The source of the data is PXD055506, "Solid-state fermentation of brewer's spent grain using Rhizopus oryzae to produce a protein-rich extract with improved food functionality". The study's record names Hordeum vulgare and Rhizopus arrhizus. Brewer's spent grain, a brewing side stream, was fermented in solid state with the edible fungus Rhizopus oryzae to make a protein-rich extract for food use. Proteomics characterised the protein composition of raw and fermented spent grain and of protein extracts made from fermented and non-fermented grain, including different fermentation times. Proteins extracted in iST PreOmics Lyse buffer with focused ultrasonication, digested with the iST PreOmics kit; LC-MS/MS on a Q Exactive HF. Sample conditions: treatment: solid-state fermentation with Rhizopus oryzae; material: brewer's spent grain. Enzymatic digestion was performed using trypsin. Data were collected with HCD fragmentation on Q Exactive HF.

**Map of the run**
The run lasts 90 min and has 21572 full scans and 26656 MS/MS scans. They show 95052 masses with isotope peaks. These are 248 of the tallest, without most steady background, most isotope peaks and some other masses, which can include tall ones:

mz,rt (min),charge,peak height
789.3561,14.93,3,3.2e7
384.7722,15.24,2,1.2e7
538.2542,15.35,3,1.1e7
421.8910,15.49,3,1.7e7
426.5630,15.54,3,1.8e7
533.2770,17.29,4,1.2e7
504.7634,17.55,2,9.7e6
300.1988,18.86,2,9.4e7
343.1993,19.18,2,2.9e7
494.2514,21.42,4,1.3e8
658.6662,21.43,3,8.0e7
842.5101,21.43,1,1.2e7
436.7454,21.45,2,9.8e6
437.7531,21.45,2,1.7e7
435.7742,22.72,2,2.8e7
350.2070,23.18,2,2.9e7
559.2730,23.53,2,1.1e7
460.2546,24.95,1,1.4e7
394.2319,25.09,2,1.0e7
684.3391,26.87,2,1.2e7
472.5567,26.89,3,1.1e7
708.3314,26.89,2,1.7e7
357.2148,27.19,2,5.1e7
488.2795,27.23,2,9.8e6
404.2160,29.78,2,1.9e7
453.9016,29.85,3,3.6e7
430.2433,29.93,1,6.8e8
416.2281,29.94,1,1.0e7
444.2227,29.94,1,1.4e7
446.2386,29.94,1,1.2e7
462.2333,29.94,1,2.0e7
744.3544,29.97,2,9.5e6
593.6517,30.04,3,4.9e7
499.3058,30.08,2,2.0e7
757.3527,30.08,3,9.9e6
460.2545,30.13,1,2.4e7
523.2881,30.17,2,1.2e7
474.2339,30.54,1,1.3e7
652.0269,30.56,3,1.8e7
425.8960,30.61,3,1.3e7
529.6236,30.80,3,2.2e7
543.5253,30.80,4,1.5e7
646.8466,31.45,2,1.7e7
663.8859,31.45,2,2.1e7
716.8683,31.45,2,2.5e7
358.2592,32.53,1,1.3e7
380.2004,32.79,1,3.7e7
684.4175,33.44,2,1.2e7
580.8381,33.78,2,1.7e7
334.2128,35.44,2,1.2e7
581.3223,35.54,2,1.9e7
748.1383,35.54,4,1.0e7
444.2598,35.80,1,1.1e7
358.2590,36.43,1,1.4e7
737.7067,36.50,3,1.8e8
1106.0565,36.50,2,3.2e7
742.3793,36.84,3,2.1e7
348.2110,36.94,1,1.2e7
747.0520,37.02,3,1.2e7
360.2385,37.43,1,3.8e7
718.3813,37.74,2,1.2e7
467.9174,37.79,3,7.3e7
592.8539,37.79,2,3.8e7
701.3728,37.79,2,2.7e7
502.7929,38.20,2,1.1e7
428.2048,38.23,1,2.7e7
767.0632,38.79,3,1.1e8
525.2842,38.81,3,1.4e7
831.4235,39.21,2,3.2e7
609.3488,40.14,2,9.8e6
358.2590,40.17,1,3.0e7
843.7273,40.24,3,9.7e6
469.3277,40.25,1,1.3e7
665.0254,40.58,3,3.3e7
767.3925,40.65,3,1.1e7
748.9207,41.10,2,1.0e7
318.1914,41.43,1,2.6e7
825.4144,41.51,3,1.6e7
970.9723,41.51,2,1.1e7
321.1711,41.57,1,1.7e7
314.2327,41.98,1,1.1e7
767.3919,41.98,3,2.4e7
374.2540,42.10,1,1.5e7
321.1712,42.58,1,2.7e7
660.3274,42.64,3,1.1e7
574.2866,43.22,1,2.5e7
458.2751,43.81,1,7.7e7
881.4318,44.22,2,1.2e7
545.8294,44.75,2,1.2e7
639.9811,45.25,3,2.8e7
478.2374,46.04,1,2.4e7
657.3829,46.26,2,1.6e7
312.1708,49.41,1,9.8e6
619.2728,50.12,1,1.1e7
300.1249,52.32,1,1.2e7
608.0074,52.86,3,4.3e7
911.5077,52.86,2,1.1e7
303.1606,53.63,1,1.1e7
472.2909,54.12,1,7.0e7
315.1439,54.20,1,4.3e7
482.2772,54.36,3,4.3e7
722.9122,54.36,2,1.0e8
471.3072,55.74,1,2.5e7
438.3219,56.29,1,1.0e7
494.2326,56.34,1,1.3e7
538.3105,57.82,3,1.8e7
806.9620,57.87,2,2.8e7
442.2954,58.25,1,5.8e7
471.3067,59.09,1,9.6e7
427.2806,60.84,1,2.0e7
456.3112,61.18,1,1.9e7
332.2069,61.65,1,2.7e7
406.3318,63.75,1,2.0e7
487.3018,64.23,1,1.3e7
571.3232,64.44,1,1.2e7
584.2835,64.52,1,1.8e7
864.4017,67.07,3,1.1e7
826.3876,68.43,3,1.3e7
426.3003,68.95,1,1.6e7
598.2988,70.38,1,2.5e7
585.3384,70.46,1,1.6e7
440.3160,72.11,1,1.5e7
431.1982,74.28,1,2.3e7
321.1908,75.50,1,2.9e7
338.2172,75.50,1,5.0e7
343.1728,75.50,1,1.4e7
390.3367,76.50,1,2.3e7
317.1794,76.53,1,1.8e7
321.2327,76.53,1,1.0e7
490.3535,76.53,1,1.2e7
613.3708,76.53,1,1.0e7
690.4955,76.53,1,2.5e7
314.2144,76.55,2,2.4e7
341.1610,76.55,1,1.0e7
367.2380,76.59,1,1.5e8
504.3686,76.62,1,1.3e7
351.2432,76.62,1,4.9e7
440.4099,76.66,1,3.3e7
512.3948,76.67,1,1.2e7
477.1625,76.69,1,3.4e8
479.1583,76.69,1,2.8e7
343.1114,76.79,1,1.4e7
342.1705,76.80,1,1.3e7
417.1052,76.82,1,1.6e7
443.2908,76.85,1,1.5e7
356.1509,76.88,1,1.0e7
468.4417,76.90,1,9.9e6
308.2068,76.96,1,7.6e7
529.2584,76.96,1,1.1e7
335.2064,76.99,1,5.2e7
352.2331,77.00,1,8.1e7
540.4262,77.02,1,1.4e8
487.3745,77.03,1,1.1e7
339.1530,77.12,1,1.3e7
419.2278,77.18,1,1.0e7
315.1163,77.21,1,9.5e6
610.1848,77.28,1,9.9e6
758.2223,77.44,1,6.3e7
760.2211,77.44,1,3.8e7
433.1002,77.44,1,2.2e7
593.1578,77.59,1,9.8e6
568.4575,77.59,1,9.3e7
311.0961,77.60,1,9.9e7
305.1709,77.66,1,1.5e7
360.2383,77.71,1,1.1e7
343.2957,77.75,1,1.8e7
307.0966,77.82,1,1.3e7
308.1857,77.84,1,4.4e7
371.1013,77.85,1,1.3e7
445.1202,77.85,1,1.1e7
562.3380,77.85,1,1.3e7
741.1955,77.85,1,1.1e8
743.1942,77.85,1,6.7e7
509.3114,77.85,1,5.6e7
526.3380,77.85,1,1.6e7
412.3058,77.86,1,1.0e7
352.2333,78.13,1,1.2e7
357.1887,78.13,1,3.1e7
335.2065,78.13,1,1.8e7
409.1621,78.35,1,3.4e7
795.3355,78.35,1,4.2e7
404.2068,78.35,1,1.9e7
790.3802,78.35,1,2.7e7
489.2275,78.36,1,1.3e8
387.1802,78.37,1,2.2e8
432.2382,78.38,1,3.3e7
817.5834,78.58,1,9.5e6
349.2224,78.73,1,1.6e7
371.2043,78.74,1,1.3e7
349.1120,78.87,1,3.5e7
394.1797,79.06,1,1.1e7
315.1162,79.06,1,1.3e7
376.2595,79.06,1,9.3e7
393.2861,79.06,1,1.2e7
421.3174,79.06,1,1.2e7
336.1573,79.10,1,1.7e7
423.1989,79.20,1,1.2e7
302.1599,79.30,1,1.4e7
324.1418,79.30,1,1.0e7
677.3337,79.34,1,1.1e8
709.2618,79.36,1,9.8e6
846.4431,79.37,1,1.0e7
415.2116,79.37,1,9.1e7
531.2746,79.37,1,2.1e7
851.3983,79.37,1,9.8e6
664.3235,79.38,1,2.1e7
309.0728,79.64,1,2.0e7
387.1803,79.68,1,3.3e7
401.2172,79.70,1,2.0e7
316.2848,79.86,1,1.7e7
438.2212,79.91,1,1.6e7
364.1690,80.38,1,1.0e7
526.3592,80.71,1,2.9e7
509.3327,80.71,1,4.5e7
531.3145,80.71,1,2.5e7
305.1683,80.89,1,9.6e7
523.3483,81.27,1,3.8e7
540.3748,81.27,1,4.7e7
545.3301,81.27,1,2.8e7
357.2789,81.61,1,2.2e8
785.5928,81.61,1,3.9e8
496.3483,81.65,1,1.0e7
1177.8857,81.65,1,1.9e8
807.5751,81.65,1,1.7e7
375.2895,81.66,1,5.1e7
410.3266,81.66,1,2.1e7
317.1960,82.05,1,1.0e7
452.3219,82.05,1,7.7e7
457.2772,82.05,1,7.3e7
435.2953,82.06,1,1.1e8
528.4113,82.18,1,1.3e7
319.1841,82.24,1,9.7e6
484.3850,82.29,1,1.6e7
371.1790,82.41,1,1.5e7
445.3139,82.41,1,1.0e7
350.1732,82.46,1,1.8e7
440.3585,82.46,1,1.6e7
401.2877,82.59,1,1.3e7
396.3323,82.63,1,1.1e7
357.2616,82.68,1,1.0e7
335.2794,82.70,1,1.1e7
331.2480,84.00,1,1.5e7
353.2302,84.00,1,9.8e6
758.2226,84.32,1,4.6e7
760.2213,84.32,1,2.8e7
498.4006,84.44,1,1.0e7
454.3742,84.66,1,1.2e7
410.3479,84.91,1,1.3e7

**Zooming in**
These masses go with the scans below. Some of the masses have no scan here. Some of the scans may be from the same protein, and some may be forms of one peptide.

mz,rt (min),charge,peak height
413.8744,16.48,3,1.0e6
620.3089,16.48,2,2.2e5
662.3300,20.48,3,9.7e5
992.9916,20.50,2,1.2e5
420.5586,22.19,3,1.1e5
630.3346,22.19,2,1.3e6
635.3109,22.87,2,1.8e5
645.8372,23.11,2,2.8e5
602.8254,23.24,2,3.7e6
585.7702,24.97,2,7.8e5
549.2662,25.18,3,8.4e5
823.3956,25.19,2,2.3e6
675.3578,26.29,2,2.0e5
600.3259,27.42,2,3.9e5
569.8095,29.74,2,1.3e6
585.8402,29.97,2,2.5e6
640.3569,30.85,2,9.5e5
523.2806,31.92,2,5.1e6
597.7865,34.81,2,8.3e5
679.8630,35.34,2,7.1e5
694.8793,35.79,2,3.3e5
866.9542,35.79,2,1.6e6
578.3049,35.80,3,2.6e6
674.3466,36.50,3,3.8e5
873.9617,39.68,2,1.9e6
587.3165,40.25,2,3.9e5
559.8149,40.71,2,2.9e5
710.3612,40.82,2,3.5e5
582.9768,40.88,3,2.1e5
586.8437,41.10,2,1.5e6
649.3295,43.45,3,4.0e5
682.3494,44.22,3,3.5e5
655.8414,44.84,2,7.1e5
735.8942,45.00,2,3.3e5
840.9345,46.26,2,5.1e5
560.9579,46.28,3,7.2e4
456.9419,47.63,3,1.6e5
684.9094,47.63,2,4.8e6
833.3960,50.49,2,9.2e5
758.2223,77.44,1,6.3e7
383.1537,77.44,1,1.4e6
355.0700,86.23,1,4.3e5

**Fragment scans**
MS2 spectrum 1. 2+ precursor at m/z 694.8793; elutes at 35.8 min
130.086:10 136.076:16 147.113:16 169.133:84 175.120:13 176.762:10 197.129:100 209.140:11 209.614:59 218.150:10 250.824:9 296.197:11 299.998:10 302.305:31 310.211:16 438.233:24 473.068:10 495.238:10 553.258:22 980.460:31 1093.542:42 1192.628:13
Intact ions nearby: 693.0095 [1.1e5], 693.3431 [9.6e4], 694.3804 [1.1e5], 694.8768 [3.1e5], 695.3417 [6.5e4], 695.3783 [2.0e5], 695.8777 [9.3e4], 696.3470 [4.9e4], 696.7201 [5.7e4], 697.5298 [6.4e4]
ID: VPVIDALQN(+0.98)GYAK
ID confidence: 90%
Explained peaks:
147.11 y1+
218.15 y2+
438.23 y4+
553.26 y5+
980.46 y9+
1093.54 y10+
1192.63 y11+
197.13 b2+
296.20 b3+
130.09 y1-NH3+
169.13 a2+
310.21 PVI internal
136.08 imm Y

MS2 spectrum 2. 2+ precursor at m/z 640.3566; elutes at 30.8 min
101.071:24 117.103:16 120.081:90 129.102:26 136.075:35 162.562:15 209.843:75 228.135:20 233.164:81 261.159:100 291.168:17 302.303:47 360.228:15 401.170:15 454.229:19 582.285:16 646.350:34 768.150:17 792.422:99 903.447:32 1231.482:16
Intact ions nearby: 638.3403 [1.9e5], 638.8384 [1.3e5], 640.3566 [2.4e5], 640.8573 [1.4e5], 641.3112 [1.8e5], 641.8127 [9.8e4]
ID: IFVQPIQYSGK
ID confidence: 99%
Explained peaks:
291.17 y3+
454.23 y4+
582.29 y5+
792.42 y7+
261.16 b2+
360.23 b3+
129.10 y1-H2O+
903.45 y8-NH3+
233.16 a2+
228.14 VQ internal
101.07 imm Q
120.08 imm F
136.08 imm Y

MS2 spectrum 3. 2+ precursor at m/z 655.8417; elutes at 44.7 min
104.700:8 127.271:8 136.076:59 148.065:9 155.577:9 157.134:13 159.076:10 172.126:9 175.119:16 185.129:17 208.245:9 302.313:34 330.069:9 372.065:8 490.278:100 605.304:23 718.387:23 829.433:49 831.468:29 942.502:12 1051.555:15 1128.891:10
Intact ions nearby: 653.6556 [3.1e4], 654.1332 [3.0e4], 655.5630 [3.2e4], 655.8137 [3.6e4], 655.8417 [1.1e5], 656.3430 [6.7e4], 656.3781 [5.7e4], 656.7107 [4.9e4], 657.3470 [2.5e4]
ID: GTTGYLLDPFAR
ID confidence: 99%
Explained peaks:
175.12 y1+
490.28 y4+
605.30 y5+
718.39 y6+
831.47 y7+
1051.56 y9+
159.08 b2+
136.08 imm Y

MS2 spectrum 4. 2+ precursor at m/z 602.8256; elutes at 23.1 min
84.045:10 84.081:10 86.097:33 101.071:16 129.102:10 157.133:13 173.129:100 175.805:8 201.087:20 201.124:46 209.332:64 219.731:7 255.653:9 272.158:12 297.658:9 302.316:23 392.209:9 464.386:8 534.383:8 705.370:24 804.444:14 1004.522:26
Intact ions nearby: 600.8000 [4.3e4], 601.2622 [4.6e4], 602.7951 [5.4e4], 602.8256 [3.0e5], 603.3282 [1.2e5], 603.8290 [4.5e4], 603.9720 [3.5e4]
ID: TVAEVIAEGSTK
ID confidence: 90%
Explained peaks:
392.21 y4+
705.37 y7+
804.44 y8+
1004.52 y10+
201.12 b2+
272.16 b3+
129.10 y1-H2O+
173.13 a2+
201.09 AE internal
84.05 imm E-H2O
84.08 imm K-NH3
86.10 imm L/I

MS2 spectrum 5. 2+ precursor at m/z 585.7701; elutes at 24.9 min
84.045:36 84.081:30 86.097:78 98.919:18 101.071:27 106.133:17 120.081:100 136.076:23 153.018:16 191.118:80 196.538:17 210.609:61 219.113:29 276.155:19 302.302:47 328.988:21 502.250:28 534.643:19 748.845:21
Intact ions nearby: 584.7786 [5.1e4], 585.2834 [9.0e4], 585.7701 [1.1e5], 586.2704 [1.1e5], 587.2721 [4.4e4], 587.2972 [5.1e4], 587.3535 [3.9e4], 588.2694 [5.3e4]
ID: AFESFSPEEK
ID confidence: 60%
Explained peaks:
276.16 y2+
502.25 y4+
219.11 b2+
191.12 a2+
84.05 imm E-H2O
84.08 imm K-NH3
120.08 imm F

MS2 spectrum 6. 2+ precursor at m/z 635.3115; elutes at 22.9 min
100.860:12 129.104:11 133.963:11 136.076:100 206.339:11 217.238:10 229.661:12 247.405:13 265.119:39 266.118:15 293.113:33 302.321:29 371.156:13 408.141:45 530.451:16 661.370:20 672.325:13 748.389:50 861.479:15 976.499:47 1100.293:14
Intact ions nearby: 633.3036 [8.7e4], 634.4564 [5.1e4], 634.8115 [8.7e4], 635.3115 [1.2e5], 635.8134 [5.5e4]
ID: YEDISTINASR at M+1
ID confidence: 90%
Explained peaks:
661.37 y6+
748.39 y7+
861.48 y8+
976.50 y9+
293.11 b2+
408.14 b3+
265.12 a2+
136.08 imm Y

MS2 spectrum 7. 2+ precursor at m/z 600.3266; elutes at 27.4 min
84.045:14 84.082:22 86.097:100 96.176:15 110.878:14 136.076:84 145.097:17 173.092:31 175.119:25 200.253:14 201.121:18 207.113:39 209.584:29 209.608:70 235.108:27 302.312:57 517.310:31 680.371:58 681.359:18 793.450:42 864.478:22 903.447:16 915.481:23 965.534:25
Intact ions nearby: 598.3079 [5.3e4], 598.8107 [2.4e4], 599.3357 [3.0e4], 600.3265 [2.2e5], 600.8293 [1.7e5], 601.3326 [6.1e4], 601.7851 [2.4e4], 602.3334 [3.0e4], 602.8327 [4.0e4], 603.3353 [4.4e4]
ID: YATALYTAAVR
ID confidence: 99%
Explained peaks:
175.12 y1+
517.31 y5+
680.37 y6+
793.45 y7+
864.48 y8+
965.53 y9+
235.11 b2+
207.11 a2+
145.10 AT-CO internal
173.09 AT internal
86.10 imm L/I
136.08 imm Y

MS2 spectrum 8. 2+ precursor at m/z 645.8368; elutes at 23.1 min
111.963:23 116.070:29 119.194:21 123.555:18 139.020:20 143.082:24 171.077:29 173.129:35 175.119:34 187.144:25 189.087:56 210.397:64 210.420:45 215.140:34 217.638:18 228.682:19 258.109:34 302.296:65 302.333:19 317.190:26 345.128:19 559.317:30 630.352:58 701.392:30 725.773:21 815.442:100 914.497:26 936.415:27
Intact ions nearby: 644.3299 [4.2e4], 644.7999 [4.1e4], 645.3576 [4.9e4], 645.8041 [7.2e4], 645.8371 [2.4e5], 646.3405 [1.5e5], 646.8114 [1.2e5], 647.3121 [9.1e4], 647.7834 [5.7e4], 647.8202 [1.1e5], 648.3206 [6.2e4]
ID: STSTVNAALEAAR
ID confidence: 99%
Explained peaks:
175.12 y1+
317.19 y3+
559.32 y5+
630.35 y6+
701.39 y7+
815.44 y8+
914.50 y9+
189.09 b2+
171.08 b2-H2O+
258.11 b3-H2O+
143.08 AA internal

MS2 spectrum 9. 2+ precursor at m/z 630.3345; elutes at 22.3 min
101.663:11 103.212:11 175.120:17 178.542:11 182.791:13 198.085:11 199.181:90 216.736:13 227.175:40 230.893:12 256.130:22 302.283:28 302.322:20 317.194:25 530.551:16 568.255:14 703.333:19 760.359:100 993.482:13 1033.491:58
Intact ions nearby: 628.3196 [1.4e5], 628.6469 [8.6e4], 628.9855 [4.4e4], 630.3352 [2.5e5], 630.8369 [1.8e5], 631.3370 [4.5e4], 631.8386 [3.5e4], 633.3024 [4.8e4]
ID: LLSSVGAEADAAR
ID confidence: 90%
Explained peaks:
175.12 y1+
317.19 y3+
703.33 y7+
760.36 y8+
1033.49 y11+
227.18 b2+
199.18 a2+

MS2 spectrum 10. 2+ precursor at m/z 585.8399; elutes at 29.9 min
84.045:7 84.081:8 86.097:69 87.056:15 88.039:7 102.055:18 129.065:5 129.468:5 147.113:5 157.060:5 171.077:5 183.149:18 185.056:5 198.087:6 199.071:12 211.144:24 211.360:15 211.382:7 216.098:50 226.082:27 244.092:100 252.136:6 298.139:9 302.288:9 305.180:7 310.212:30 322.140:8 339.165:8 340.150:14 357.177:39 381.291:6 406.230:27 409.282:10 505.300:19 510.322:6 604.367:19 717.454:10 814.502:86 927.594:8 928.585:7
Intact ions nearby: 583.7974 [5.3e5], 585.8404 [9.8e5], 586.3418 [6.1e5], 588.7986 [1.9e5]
ID: NELPLVVTSAK
ID confidence: 99%
Explained peaks:
147.11 y1+
305.18 y3+
406.23 y4+
505.30 y5+
604.37 y6+
717.45 y7+
814.50 y8+
927.59 y9+
244.09 b2+
357.18 b3+
226.08 b2-H2O+
339.17 b3-H2O+
340.15 b3-NH3+
87.06 a1+
216.10 a2+
183.15 LP-CO internal
211.14 LP internal
310.21 PLV internal
409.28 PLVV internal
84.05 imm E-H2O
84.08 imm K-NH3
86.10 imm L/I
102.06 imm E

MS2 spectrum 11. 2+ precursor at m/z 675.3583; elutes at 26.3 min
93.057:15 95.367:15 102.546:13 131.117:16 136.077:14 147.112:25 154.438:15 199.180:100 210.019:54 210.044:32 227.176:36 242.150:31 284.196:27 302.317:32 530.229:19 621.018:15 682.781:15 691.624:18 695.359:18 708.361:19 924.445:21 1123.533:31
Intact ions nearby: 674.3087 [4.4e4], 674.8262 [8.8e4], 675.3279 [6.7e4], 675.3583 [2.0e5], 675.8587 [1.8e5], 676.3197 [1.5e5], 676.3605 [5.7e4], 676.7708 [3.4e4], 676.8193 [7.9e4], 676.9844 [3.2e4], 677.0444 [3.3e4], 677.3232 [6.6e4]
ID: LIGAASEGGSNVFK
ID confidence: 90%
Explained peaks:
147.11 y1+
708.36 y7+
924.45 y9+
1123.53 y12+
227.18 b2+
284.20 b3+
199.18 a2+
242.15 IGA internal

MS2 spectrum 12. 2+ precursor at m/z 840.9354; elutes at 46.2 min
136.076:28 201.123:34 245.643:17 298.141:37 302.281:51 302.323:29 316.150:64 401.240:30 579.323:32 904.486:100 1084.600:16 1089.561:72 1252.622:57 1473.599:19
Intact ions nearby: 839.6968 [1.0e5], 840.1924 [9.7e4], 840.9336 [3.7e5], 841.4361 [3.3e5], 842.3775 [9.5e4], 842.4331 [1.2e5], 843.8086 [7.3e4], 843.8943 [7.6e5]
ID: VTDIYGQPLDFSIGR
ID confidence: 90%
Explained peaks:
579.32 y5+
904.49 y8+
1089.56 y10+
1252.62 y11+
201.12 b2+
316.15 b3+
298.14 b3-H2O+
136.08 imm Y

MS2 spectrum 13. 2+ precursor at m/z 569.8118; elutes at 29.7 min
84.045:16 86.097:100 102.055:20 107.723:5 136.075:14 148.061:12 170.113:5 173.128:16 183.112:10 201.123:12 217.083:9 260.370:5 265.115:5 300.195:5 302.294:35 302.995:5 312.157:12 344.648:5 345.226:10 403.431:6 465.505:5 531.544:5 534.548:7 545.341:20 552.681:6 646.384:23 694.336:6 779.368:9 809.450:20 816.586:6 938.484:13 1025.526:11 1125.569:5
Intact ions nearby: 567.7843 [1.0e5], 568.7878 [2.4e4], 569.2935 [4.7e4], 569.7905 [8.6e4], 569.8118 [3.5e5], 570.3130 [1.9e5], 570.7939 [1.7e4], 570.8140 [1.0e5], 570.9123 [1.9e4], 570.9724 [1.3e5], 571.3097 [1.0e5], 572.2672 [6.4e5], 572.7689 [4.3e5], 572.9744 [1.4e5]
ID: LSEYTSIIGR
ID confidence: 99%
Explained peaks:
345.23 y3+
545.34 y5+
646.38 y6+
809.45 y7+
938.48 y8+
1025.53 y9+
201.12 b2+
183.11 b2-H2O+
312.16 b3-H2O+
173.13 a2+
217.08 SE internal
84.05 imm E-H2O
86.10 imm L/I
102.06 imm E
136.08 imm Y

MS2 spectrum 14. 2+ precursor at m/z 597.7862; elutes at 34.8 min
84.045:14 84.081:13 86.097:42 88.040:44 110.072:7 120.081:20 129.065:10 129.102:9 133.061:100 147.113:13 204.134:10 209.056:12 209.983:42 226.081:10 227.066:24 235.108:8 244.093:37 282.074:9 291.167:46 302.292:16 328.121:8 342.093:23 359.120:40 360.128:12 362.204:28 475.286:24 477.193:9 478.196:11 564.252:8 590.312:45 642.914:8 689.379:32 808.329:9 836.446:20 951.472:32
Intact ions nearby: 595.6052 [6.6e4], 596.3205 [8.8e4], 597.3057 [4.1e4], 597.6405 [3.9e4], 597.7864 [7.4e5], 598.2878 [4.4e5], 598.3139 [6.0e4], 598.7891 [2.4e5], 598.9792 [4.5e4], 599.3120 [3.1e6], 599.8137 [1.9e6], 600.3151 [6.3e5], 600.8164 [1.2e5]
ID: DQDFVDLASGK
ID confidence: 99%
Explained peaks:
147.11 y1+
204.13 y2+
291.17 y3+
362.20 y4+
475.29 y5+
590.31 y6+
689.38 y7+
836.45 y8+
951.47 y9+
244.09 b2+
359.12 b3+
129.10 y1-H2O+
226.08 b2-H2O+
227.07 b2-NH3+
342.09 b3-NH3+
88.04 a1+
84.05 imm Q-NH3
84.08 imm K-NH3
86.10 imm L/I
120.08 imm F

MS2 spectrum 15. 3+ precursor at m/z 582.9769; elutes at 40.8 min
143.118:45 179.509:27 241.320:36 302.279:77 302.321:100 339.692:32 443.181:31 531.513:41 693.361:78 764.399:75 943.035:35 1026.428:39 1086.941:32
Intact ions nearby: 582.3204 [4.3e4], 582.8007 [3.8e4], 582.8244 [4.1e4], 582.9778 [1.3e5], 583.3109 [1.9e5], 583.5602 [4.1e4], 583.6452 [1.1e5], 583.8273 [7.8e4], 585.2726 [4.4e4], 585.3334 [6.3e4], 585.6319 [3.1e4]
ID: NQEASIIGAVAGAQYVR
ID confidence: 40%
Runners-up: NQEASILGAVAGAQYVR, probability 20%
The sequence fits with Ile and with Leu.
Explained peaks (best match):
693.36 y6+
764.40 y7+
443.18 b4+

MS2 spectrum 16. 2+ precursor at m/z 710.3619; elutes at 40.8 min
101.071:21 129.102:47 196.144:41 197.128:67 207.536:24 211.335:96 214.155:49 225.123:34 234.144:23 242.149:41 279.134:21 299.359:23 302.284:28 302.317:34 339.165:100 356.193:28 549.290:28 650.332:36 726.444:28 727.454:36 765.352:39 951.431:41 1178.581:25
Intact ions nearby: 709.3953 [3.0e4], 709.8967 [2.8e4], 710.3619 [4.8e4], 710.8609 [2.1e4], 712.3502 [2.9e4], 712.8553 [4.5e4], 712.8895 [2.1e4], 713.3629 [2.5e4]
ID: QLNLWDTSDLSK
ID confidence: 99%
Explained peaks:
234.14 y2+
549.29 y5+
650.33 y6+
765.35 y7+
951.43 y8+
1178.58 y10+
242.15 b2+
356.19 b3+
129.10 y1-H2O+
225.12 b2-NH3+
339.17 b3-NH3+
101.07 a1+
214.16 a2+

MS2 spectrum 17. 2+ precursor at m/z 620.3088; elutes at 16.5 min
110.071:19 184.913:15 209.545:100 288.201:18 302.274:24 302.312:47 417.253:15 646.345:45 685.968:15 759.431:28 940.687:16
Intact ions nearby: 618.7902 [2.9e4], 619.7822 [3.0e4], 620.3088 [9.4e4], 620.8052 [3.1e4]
ID: DGNGHISAAELR
ID confidence: 90%
Explained peaks:
288.20 y2+
417.25 y3+
646.35 y6+
759.43 y7+
110.07 imm H

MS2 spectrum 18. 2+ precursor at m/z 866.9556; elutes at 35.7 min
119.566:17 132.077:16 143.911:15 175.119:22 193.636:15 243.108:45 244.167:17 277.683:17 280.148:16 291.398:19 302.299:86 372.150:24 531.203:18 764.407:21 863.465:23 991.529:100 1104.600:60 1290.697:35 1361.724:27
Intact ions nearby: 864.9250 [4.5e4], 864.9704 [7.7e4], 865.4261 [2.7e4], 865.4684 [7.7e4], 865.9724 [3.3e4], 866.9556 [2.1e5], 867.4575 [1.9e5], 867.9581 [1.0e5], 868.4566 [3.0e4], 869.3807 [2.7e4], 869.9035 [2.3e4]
ID: NQEASVIGAVAGAQYVR
ID confidence: 99%
Explained peaks:
175.12 y1+
764.41 y7+
863.47 y8+
991.53 y10+
1104.60 y11+
1290.70 y13+
243.11 b2+
372.15 b3+

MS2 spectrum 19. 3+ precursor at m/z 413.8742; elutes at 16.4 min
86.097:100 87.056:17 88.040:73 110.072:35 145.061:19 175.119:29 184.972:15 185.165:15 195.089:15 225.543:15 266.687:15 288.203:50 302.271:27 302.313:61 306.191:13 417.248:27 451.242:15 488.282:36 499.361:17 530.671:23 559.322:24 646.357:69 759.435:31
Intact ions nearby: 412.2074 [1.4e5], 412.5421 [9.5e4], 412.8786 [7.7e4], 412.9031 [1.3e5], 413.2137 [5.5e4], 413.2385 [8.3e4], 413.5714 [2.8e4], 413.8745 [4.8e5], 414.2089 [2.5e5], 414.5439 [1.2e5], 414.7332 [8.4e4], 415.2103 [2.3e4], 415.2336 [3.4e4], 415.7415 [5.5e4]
Same neutral mass as scan 17, in a different charge state and at about the same time. Recurring here: that scan's y2+, y3+, y6+ and y7+.
ID: DGNGHISAAELR
ID confidence: 99%
Explained peaks:
175.12 y1+
288.20 y2+
417.25 y3+
488.28 y4+
559.32 y5+
646.36 y6+
759.44 y7+
88.04 a1+
145.06 a2+
195.09 GH internal
86.10 imm L/I
87.06 imm N
110.07 imm H

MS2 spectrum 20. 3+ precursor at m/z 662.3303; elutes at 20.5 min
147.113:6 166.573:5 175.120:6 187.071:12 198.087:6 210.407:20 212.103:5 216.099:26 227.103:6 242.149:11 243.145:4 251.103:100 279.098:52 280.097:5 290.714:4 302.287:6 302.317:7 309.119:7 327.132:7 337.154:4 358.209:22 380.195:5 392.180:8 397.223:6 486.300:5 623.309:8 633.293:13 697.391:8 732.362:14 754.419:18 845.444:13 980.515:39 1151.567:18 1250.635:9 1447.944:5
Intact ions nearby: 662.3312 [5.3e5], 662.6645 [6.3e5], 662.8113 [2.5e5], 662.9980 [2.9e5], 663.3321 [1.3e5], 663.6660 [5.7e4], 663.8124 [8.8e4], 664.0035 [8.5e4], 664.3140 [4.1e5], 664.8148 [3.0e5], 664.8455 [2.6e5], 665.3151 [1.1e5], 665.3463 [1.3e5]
ID: DYLQSQVGNPEGPNKPNK
ID confidence: 99%
Explained peaks:
147.11 y1+
358.21 y3+
486.30 y4+
697.39 y6+
754.42 y7+
980.52 y9+
1151.57 y11+
1250.64 y12+
279.10 b2+
392.18 b3+
243.15 y2-H2O+
845.44 y16-NH3++
251.10 a2+
187.07 EG internal
198.09 QS-H2O internal
212.10 NP internal
216.10 QS internal
227.10 PE internal
242.15 LQ internal
623.31 PEGPNK internal

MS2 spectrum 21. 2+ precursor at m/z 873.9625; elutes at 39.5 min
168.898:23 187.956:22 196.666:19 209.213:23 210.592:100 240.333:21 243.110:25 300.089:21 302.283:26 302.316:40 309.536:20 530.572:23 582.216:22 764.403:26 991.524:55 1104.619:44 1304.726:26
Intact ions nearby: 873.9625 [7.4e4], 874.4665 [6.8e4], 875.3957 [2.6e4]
ID: NQEASIIGAVAGAQYVR
ID confidence: 60%
Runners-up: NQEASILGAVAGAQYVR, probability 30%
The sequence fits with Ile and with Leu.
Explained peaks (best match):
764.40 y7+
991.52 y10+
1104.62 y11+
1304.73 y13+
243.11 b2+

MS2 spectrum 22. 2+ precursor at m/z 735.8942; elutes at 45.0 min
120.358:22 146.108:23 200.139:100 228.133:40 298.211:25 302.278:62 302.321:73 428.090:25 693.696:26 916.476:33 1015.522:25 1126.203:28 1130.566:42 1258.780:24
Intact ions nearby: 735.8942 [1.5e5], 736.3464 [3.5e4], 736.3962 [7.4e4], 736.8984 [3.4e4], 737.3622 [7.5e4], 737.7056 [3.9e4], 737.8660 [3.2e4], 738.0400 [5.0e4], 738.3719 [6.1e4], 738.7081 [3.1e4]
ID: NLIDVDLLSPSER
ID confidence: 90%
Explained peaks:
916.48 y8+
1015.52 y9+
1130.57 y10+
228.13 b2+
200.14 a2+

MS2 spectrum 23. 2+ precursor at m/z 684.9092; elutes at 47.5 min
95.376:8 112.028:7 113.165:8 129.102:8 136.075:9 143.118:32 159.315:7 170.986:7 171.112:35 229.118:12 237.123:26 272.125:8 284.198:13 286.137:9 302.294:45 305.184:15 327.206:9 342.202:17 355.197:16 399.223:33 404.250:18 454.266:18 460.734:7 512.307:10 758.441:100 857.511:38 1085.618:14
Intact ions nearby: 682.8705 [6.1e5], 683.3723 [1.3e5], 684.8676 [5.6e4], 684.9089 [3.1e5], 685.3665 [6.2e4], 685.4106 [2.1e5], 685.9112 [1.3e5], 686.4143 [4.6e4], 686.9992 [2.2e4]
ID: GLLDIVPTGVVTGK
ID confidence: 99%
Explained peaks:
305.18 y3+
404.25 y4+
758.44 y8+
857.51 y9+
1085.62 y11+
171.11 b2+
284.20 b3+
399.22 b4+
512.31 b5+
129.10 y1-H2O+
143.12 a2+
229.12 LD internal
342.20 LLD internal
355.20 VPTG internal
454.27 PTGVV internal

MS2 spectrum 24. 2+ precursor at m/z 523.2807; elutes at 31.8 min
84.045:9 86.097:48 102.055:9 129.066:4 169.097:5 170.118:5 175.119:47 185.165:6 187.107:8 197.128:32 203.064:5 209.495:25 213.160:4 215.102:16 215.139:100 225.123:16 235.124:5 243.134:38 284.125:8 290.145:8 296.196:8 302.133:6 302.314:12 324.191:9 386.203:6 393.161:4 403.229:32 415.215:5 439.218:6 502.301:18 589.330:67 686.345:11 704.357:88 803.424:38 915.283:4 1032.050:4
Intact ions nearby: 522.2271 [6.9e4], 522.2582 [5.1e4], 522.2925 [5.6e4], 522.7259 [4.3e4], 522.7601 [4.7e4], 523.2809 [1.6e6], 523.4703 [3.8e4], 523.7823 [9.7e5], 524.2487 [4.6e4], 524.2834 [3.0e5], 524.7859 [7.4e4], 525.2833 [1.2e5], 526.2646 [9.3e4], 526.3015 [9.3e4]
ID: ELVDSVLDR
ID confidence: 99%
Explained peaks:
175.12 y1+
290.15 y2+
403.23 y3+
502.30 y4+
589.33 y5+
704.36 y6+
803.42 y7+
243.13 b2+
386.20 y3-NH3+
686.35 y6-H2O+
225.12 b2-H2O+
324.19 b3-H2O+
439.22 b4-H2O+
102.06 a1+
215.14 a2+
169.10 SV-H2O internal
185.17 LV-CO internal
187.11 SV internal
203.06 DS internal
213.16 LV internal
215.10 VD internal
284.13 VDS-H2O internal
302.13 VDS internal
415.22 LVDS internal
84.05 imm E-H2O
86.10 imm L/I

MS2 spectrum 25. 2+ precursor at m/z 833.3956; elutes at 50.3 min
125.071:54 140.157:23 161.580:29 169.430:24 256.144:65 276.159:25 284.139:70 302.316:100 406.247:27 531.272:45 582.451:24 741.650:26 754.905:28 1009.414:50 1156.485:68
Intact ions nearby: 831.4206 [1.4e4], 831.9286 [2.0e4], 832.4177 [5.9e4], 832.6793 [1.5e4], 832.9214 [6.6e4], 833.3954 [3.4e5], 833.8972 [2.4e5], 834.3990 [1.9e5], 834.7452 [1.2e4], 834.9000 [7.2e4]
ID: LLPWFDGM(+15.99)LDADEK
ID confidence: 60%
Explained peaks:
276.16 y2+
1009.41 y9+
1156.49 y10+

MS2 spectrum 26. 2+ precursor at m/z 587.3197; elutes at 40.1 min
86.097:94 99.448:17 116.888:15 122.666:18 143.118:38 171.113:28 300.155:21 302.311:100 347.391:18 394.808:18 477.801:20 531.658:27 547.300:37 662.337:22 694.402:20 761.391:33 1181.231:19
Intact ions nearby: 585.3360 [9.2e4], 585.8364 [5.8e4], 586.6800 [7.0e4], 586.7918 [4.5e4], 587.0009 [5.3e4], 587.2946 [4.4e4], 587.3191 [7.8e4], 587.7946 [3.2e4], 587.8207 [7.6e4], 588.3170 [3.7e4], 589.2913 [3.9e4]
ID: GLELVDFQPR
ID confidence: 99%
Explained peaks:
547.30 y4+
662.34 y5+
761.39 y6+
171.11 b2+
300.16 b3+
143.12 a2+
86.10 imm L/I

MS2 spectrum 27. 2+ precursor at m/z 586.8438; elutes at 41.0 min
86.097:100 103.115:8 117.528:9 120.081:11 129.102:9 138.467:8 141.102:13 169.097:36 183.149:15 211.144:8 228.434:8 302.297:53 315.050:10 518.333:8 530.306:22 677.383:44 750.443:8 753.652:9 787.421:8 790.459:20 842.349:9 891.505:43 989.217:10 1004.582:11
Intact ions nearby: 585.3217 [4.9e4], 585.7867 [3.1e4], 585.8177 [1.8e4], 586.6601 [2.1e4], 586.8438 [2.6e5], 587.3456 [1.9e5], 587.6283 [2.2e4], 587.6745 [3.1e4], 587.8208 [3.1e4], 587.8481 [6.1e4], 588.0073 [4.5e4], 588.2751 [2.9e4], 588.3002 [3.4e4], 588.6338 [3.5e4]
ID: APITLFGLQGR
ID confidence: 99%
Explained peaks:
530.31 y5+
677.38 y6+
790.46 y7+
891.51 y8+
1004.58 y9+
169.10 b2+
141.10 a2+
183.15 PI-CO internal
211.14 PI internal
86.10 imm L/I
120.08 imm F

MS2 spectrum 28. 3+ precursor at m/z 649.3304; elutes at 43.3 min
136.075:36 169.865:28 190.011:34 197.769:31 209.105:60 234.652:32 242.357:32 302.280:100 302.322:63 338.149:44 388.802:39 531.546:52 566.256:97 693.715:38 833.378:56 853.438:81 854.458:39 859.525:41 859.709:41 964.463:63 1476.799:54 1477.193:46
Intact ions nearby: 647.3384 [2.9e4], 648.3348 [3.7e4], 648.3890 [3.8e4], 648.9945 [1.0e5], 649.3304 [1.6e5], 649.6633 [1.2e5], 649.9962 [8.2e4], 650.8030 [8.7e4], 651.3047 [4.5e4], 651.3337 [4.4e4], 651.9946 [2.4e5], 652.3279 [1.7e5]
ID: AHEIDPSTIQPYIDAFK at M+1
ID confidence: 90%
Explained peaks:
853.44 y7+
209.11 b2+
338.15 b3+
566.26 b5+
964.46 b9+
833.38 b8-H2O+
136.08 imm Y

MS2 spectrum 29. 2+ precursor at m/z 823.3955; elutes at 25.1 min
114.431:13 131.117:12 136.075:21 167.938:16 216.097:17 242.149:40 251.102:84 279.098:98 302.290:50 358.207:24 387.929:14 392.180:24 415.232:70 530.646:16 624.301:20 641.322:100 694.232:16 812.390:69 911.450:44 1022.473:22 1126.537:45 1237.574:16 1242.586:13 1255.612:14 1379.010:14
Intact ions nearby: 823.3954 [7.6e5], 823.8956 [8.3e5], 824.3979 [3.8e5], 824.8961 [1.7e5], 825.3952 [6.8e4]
Against scan 20, the neutral mass is about 339.19 Da lighter. The peaks in common include scan 20's b2+, b3+ and y3+. Moved by the same mass: scan 20's y7+ to 415.23 (y4+ here), y9+ to 641.32 (y6+ here), y11+ to 812.39 (y8+ here), y12+ to 911.45 (y9+ here).
ID: DYLQSQVGNPEGPNK
ID confidence: 99%
Explained peaks:
358.21 y3+
415.23 y4+
641.32 y6+
812.39 y8+
911.45 y9+
1126.54 y11+
279.10 b2+
392.18 b3+
624.30 y6-NH3+
1022.47 y10-NH3+
1237.57 y12-NH3+
251.10 a2+
216.10 QS internal
242.15 LQ internal
136.08 imm Y

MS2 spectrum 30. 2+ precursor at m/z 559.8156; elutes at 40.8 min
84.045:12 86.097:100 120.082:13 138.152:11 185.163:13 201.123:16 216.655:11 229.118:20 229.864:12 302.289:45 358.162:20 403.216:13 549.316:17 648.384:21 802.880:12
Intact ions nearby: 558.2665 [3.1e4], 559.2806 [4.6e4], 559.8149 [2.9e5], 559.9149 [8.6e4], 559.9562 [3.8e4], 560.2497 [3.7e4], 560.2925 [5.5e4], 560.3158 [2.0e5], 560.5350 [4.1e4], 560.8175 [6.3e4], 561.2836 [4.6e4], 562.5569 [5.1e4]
ID: IDELVIFNR
ID confidence: 99%
Explained peaks:
549.32 y4+
648.38 y5+
229.12 b2+
358.16 b3+
201.12 a2+
84.05 imm E-H2O
86.10 imm L/I
120.08 imm F

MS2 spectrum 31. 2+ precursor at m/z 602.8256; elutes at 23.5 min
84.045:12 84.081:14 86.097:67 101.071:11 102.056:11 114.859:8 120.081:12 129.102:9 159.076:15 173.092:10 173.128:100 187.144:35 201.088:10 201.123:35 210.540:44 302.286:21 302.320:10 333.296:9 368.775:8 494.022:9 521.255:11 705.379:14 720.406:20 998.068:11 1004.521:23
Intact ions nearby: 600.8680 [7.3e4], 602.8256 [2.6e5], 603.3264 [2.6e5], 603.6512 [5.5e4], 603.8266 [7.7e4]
Same precursor as scan 4 and at about the same time. Recurring here: that scan's b2+, y7+ and y10+.
ID: TVAEVIAEGSTK
ID confidence: 90%
Explained peaks:
521.26 y5+
705.38 y7+
1004.52 y10+
201.12 b2+
129.10 y1-H2O+
173.13 a2+
173.09 AE-CO internal
201.09 AE internal
84.05 imm E-H2O
84.08 imm K-NH3
86.10 imm L/I
102.06 imm E

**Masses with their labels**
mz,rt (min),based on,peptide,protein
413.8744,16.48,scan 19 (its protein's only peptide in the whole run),DGNGHISAAELR,EF-hand domain-containing protein (A0A9P6X5L1) (rests on one peptide)
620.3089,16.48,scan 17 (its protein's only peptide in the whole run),DGNGHISAAELR,EF-hand domain-containing protein (A0A9P6X5L1) (rests on one peptide)
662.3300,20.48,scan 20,DYLQSQVGNPEGPNKPNK,Fructose-bisphosphate aldolase (A0A9P7CEB8)
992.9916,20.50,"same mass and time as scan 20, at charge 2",DYLQSQVGNPEGPNKPNK,Fructose-bisphosphate aldolase (A0A9P7CEB8)
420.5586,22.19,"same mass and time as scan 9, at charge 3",LLSSVGAEADAAR,60S acidic ribosomal protein P2 (A0A9P6Y8W8)
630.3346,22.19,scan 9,LLSSVGAEADAAR,60S acidic ribosomal protein P2 (A0A9P6Y8W8)
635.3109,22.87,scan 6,YEDISTINASR at M+1,"Aspartate--tRNA ligase, cytoplasmic (A0A9P6YDW5)"
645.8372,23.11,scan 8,STSTVNAALEAAR,Fructose-bisphosphate aldolase (A0A9P7CEB8)
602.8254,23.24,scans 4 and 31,TVAEVIAEGSTK,60S acidic ribosomal protein P2 (A0A9P6Y8W8)
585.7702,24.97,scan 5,AFESFSPEEK (uncertain),"SCP2 domain-containing protein (A0A9P6X301), if the peptide is right"
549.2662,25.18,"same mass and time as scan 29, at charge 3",DYLQSQVGNPEGPNK,Fructose-bisphosphate aldolase (A0A9P7CEB8)
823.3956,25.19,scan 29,DYLQSQVGNPEGPNK,Fructose-bisphosphate aldolase (A0A9P7CEB8)
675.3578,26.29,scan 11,LIGAASEGGSNVFK,"Aspartate--tRNA ligase, cytoplasmic (A0A9P6YDW5)"
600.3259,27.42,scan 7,YATALYTAAVR,"ATP synthase subunit 5, mitochondrial (A0A9P6XYY4)"
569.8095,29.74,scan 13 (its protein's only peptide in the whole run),LSEYTSIIGR,Superoxide dismutase [Cu-Zn] (A0A9P7BSZ6) (rests on one peptide)
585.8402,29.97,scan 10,NELPLVVTSAK,"ATP synthase subunit 5, mitochondrial (A0A9P6XYY4)"
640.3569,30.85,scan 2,IFVQPIQYSGK,Xaa-Pro aminopeptidase P (A0A9P6Y7U3)
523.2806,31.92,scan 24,ELVDSVLDR,Tubulin alpha chain (A0A9P6YMZ1)
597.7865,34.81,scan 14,DQDFVDLASGK,SCP2 domain-containing protein (A0A9P6X301)
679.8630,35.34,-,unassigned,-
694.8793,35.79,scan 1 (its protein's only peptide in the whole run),VPVIDALQN(+0.98)GYAK,Large ribosomal subunit protein uL15/eL18 domain-containing protein (A0A9P6WZ19) (rests on one peptide)
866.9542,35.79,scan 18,NQEASVIGAVAGAQYVR,Fructose-bisphosphate aldolase (A0A9P7CEB8)
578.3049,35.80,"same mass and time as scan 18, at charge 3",NQEASVIGAVAGAQYVR,Fructose-bisphosphate aldolase (A0A9P7CEB8)
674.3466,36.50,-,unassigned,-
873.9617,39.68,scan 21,NQEASIIGAVAGAQYVR (I or L uncertain),a variant or close relative of Fructose-bisphosphate aldolase (A0A9P7CEB8)
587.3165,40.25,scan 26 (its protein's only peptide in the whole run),GLELVDFQPR,Methyltransferase domain-containing protein (A0A9P6Y9Z0) (rests on one peptide)
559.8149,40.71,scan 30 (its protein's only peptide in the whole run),IDELVIFNR,Clp R domain-containing protein (A0A9P7CAJ8) (rests on one peptide)
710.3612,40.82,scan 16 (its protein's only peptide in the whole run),QLNLWDTSDLSK,Coronin (A0A9P6YMY0) (rests on one peptide)
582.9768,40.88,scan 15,NQEASIIGAVAGAQYVR (only a guess),"a variant or close relative of Fructose-bisphosphate aldolase (A0A9P7CEB8), if the peptide is right"
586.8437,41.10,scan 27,APITLFGLQGR,"ATP synthase subunit 5, mitochondrial (A0A9P6XYY4)"
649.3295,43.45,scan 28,AHEIDPSTIQPYIDAFK at M+1,"Aspartate--tRNA ligase, cytoplasmic (A0A9P6YDW5)"
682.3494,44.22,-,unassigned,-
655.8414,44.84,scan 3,GTTGYLLDPFAR,Xaa-Pro aminopeptidase P (A0A9P6Y7U3)
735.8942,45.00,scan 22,NLIDVDLLSPSER,Xaa-Pro aminopeptidase P (A0A9P6Y7U3)
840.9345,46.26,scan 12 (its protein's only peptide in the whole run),VTDIYGQPLDFSIGR,"3'(2'),5'-bisphosphate nucleotidase (A0A9P6X509) (rests on one peptide)"
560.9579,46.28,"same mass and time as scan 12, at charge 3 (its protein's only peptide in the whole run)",VTDIYGQPLDFSIGR,"3'(2'),5'-bisphosphate nucleotidase (A0A9P6X509) (rests on one peptide)"
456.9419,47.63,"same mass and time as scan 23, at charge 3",GLLDIVPTGVVTGK,a variant or close relative of Fructose-bisphosphate aldolase (A0A9P7CEB8)
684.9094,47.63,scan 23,GLLDIVPTGVVTGK,a variant or close relative of Fructose-bisphosphate aldolase (A0A9P7CEB8)
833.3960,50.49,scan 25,LLPWFDGM(+15.99)LDADEK (uncertain),"a variant or close relative of Fructose-bisphosphate aldolase (A0A9P7CEB8), if the peptide is right"
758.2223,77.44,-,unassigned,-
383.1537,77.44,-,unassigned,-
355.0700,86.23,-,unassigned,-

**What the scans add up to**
- Scans 2, 3 and 22: 3 peptides of Xaa-Pro aminopeptidase P (G6F51_007886, A0A9P6Y7U3). These scans cover residues 161-171, 448-459 and 557-569 of its 604 residues.
- Scans 4, 9 and 31: 2 peptides of 60S acidic ribosomal protein P2 (G6F51_007813, A0A9P6Y8W8). These scans cover residues 26-38 and 50-61 of its 108 residues.
- Scans 6, 11 and 28: 3 peptides of Aspartate--tRNA ligase, cytoplasmic (G6F51_005159, A0A9P6YDW5). These scans cover residues 89-99, 270-283 and 491-507 of its 548 residues.
- Scans 7, 10 and 27: 3 peptides of ATP synthase subunit 5, mitochondrial (G6F51_011788, A0A9P6XYY4). These scans cover residues 28-49 and 137-147 of its 214 residues.
- Scans 8, 18, 20, 21, 23 and 29: 6 peptides of Fructose-bisphosphate aldolase (G6F51_003622, A0A9P7CEB8) or of its close relatives. Scans 15 and 25 may belong here too.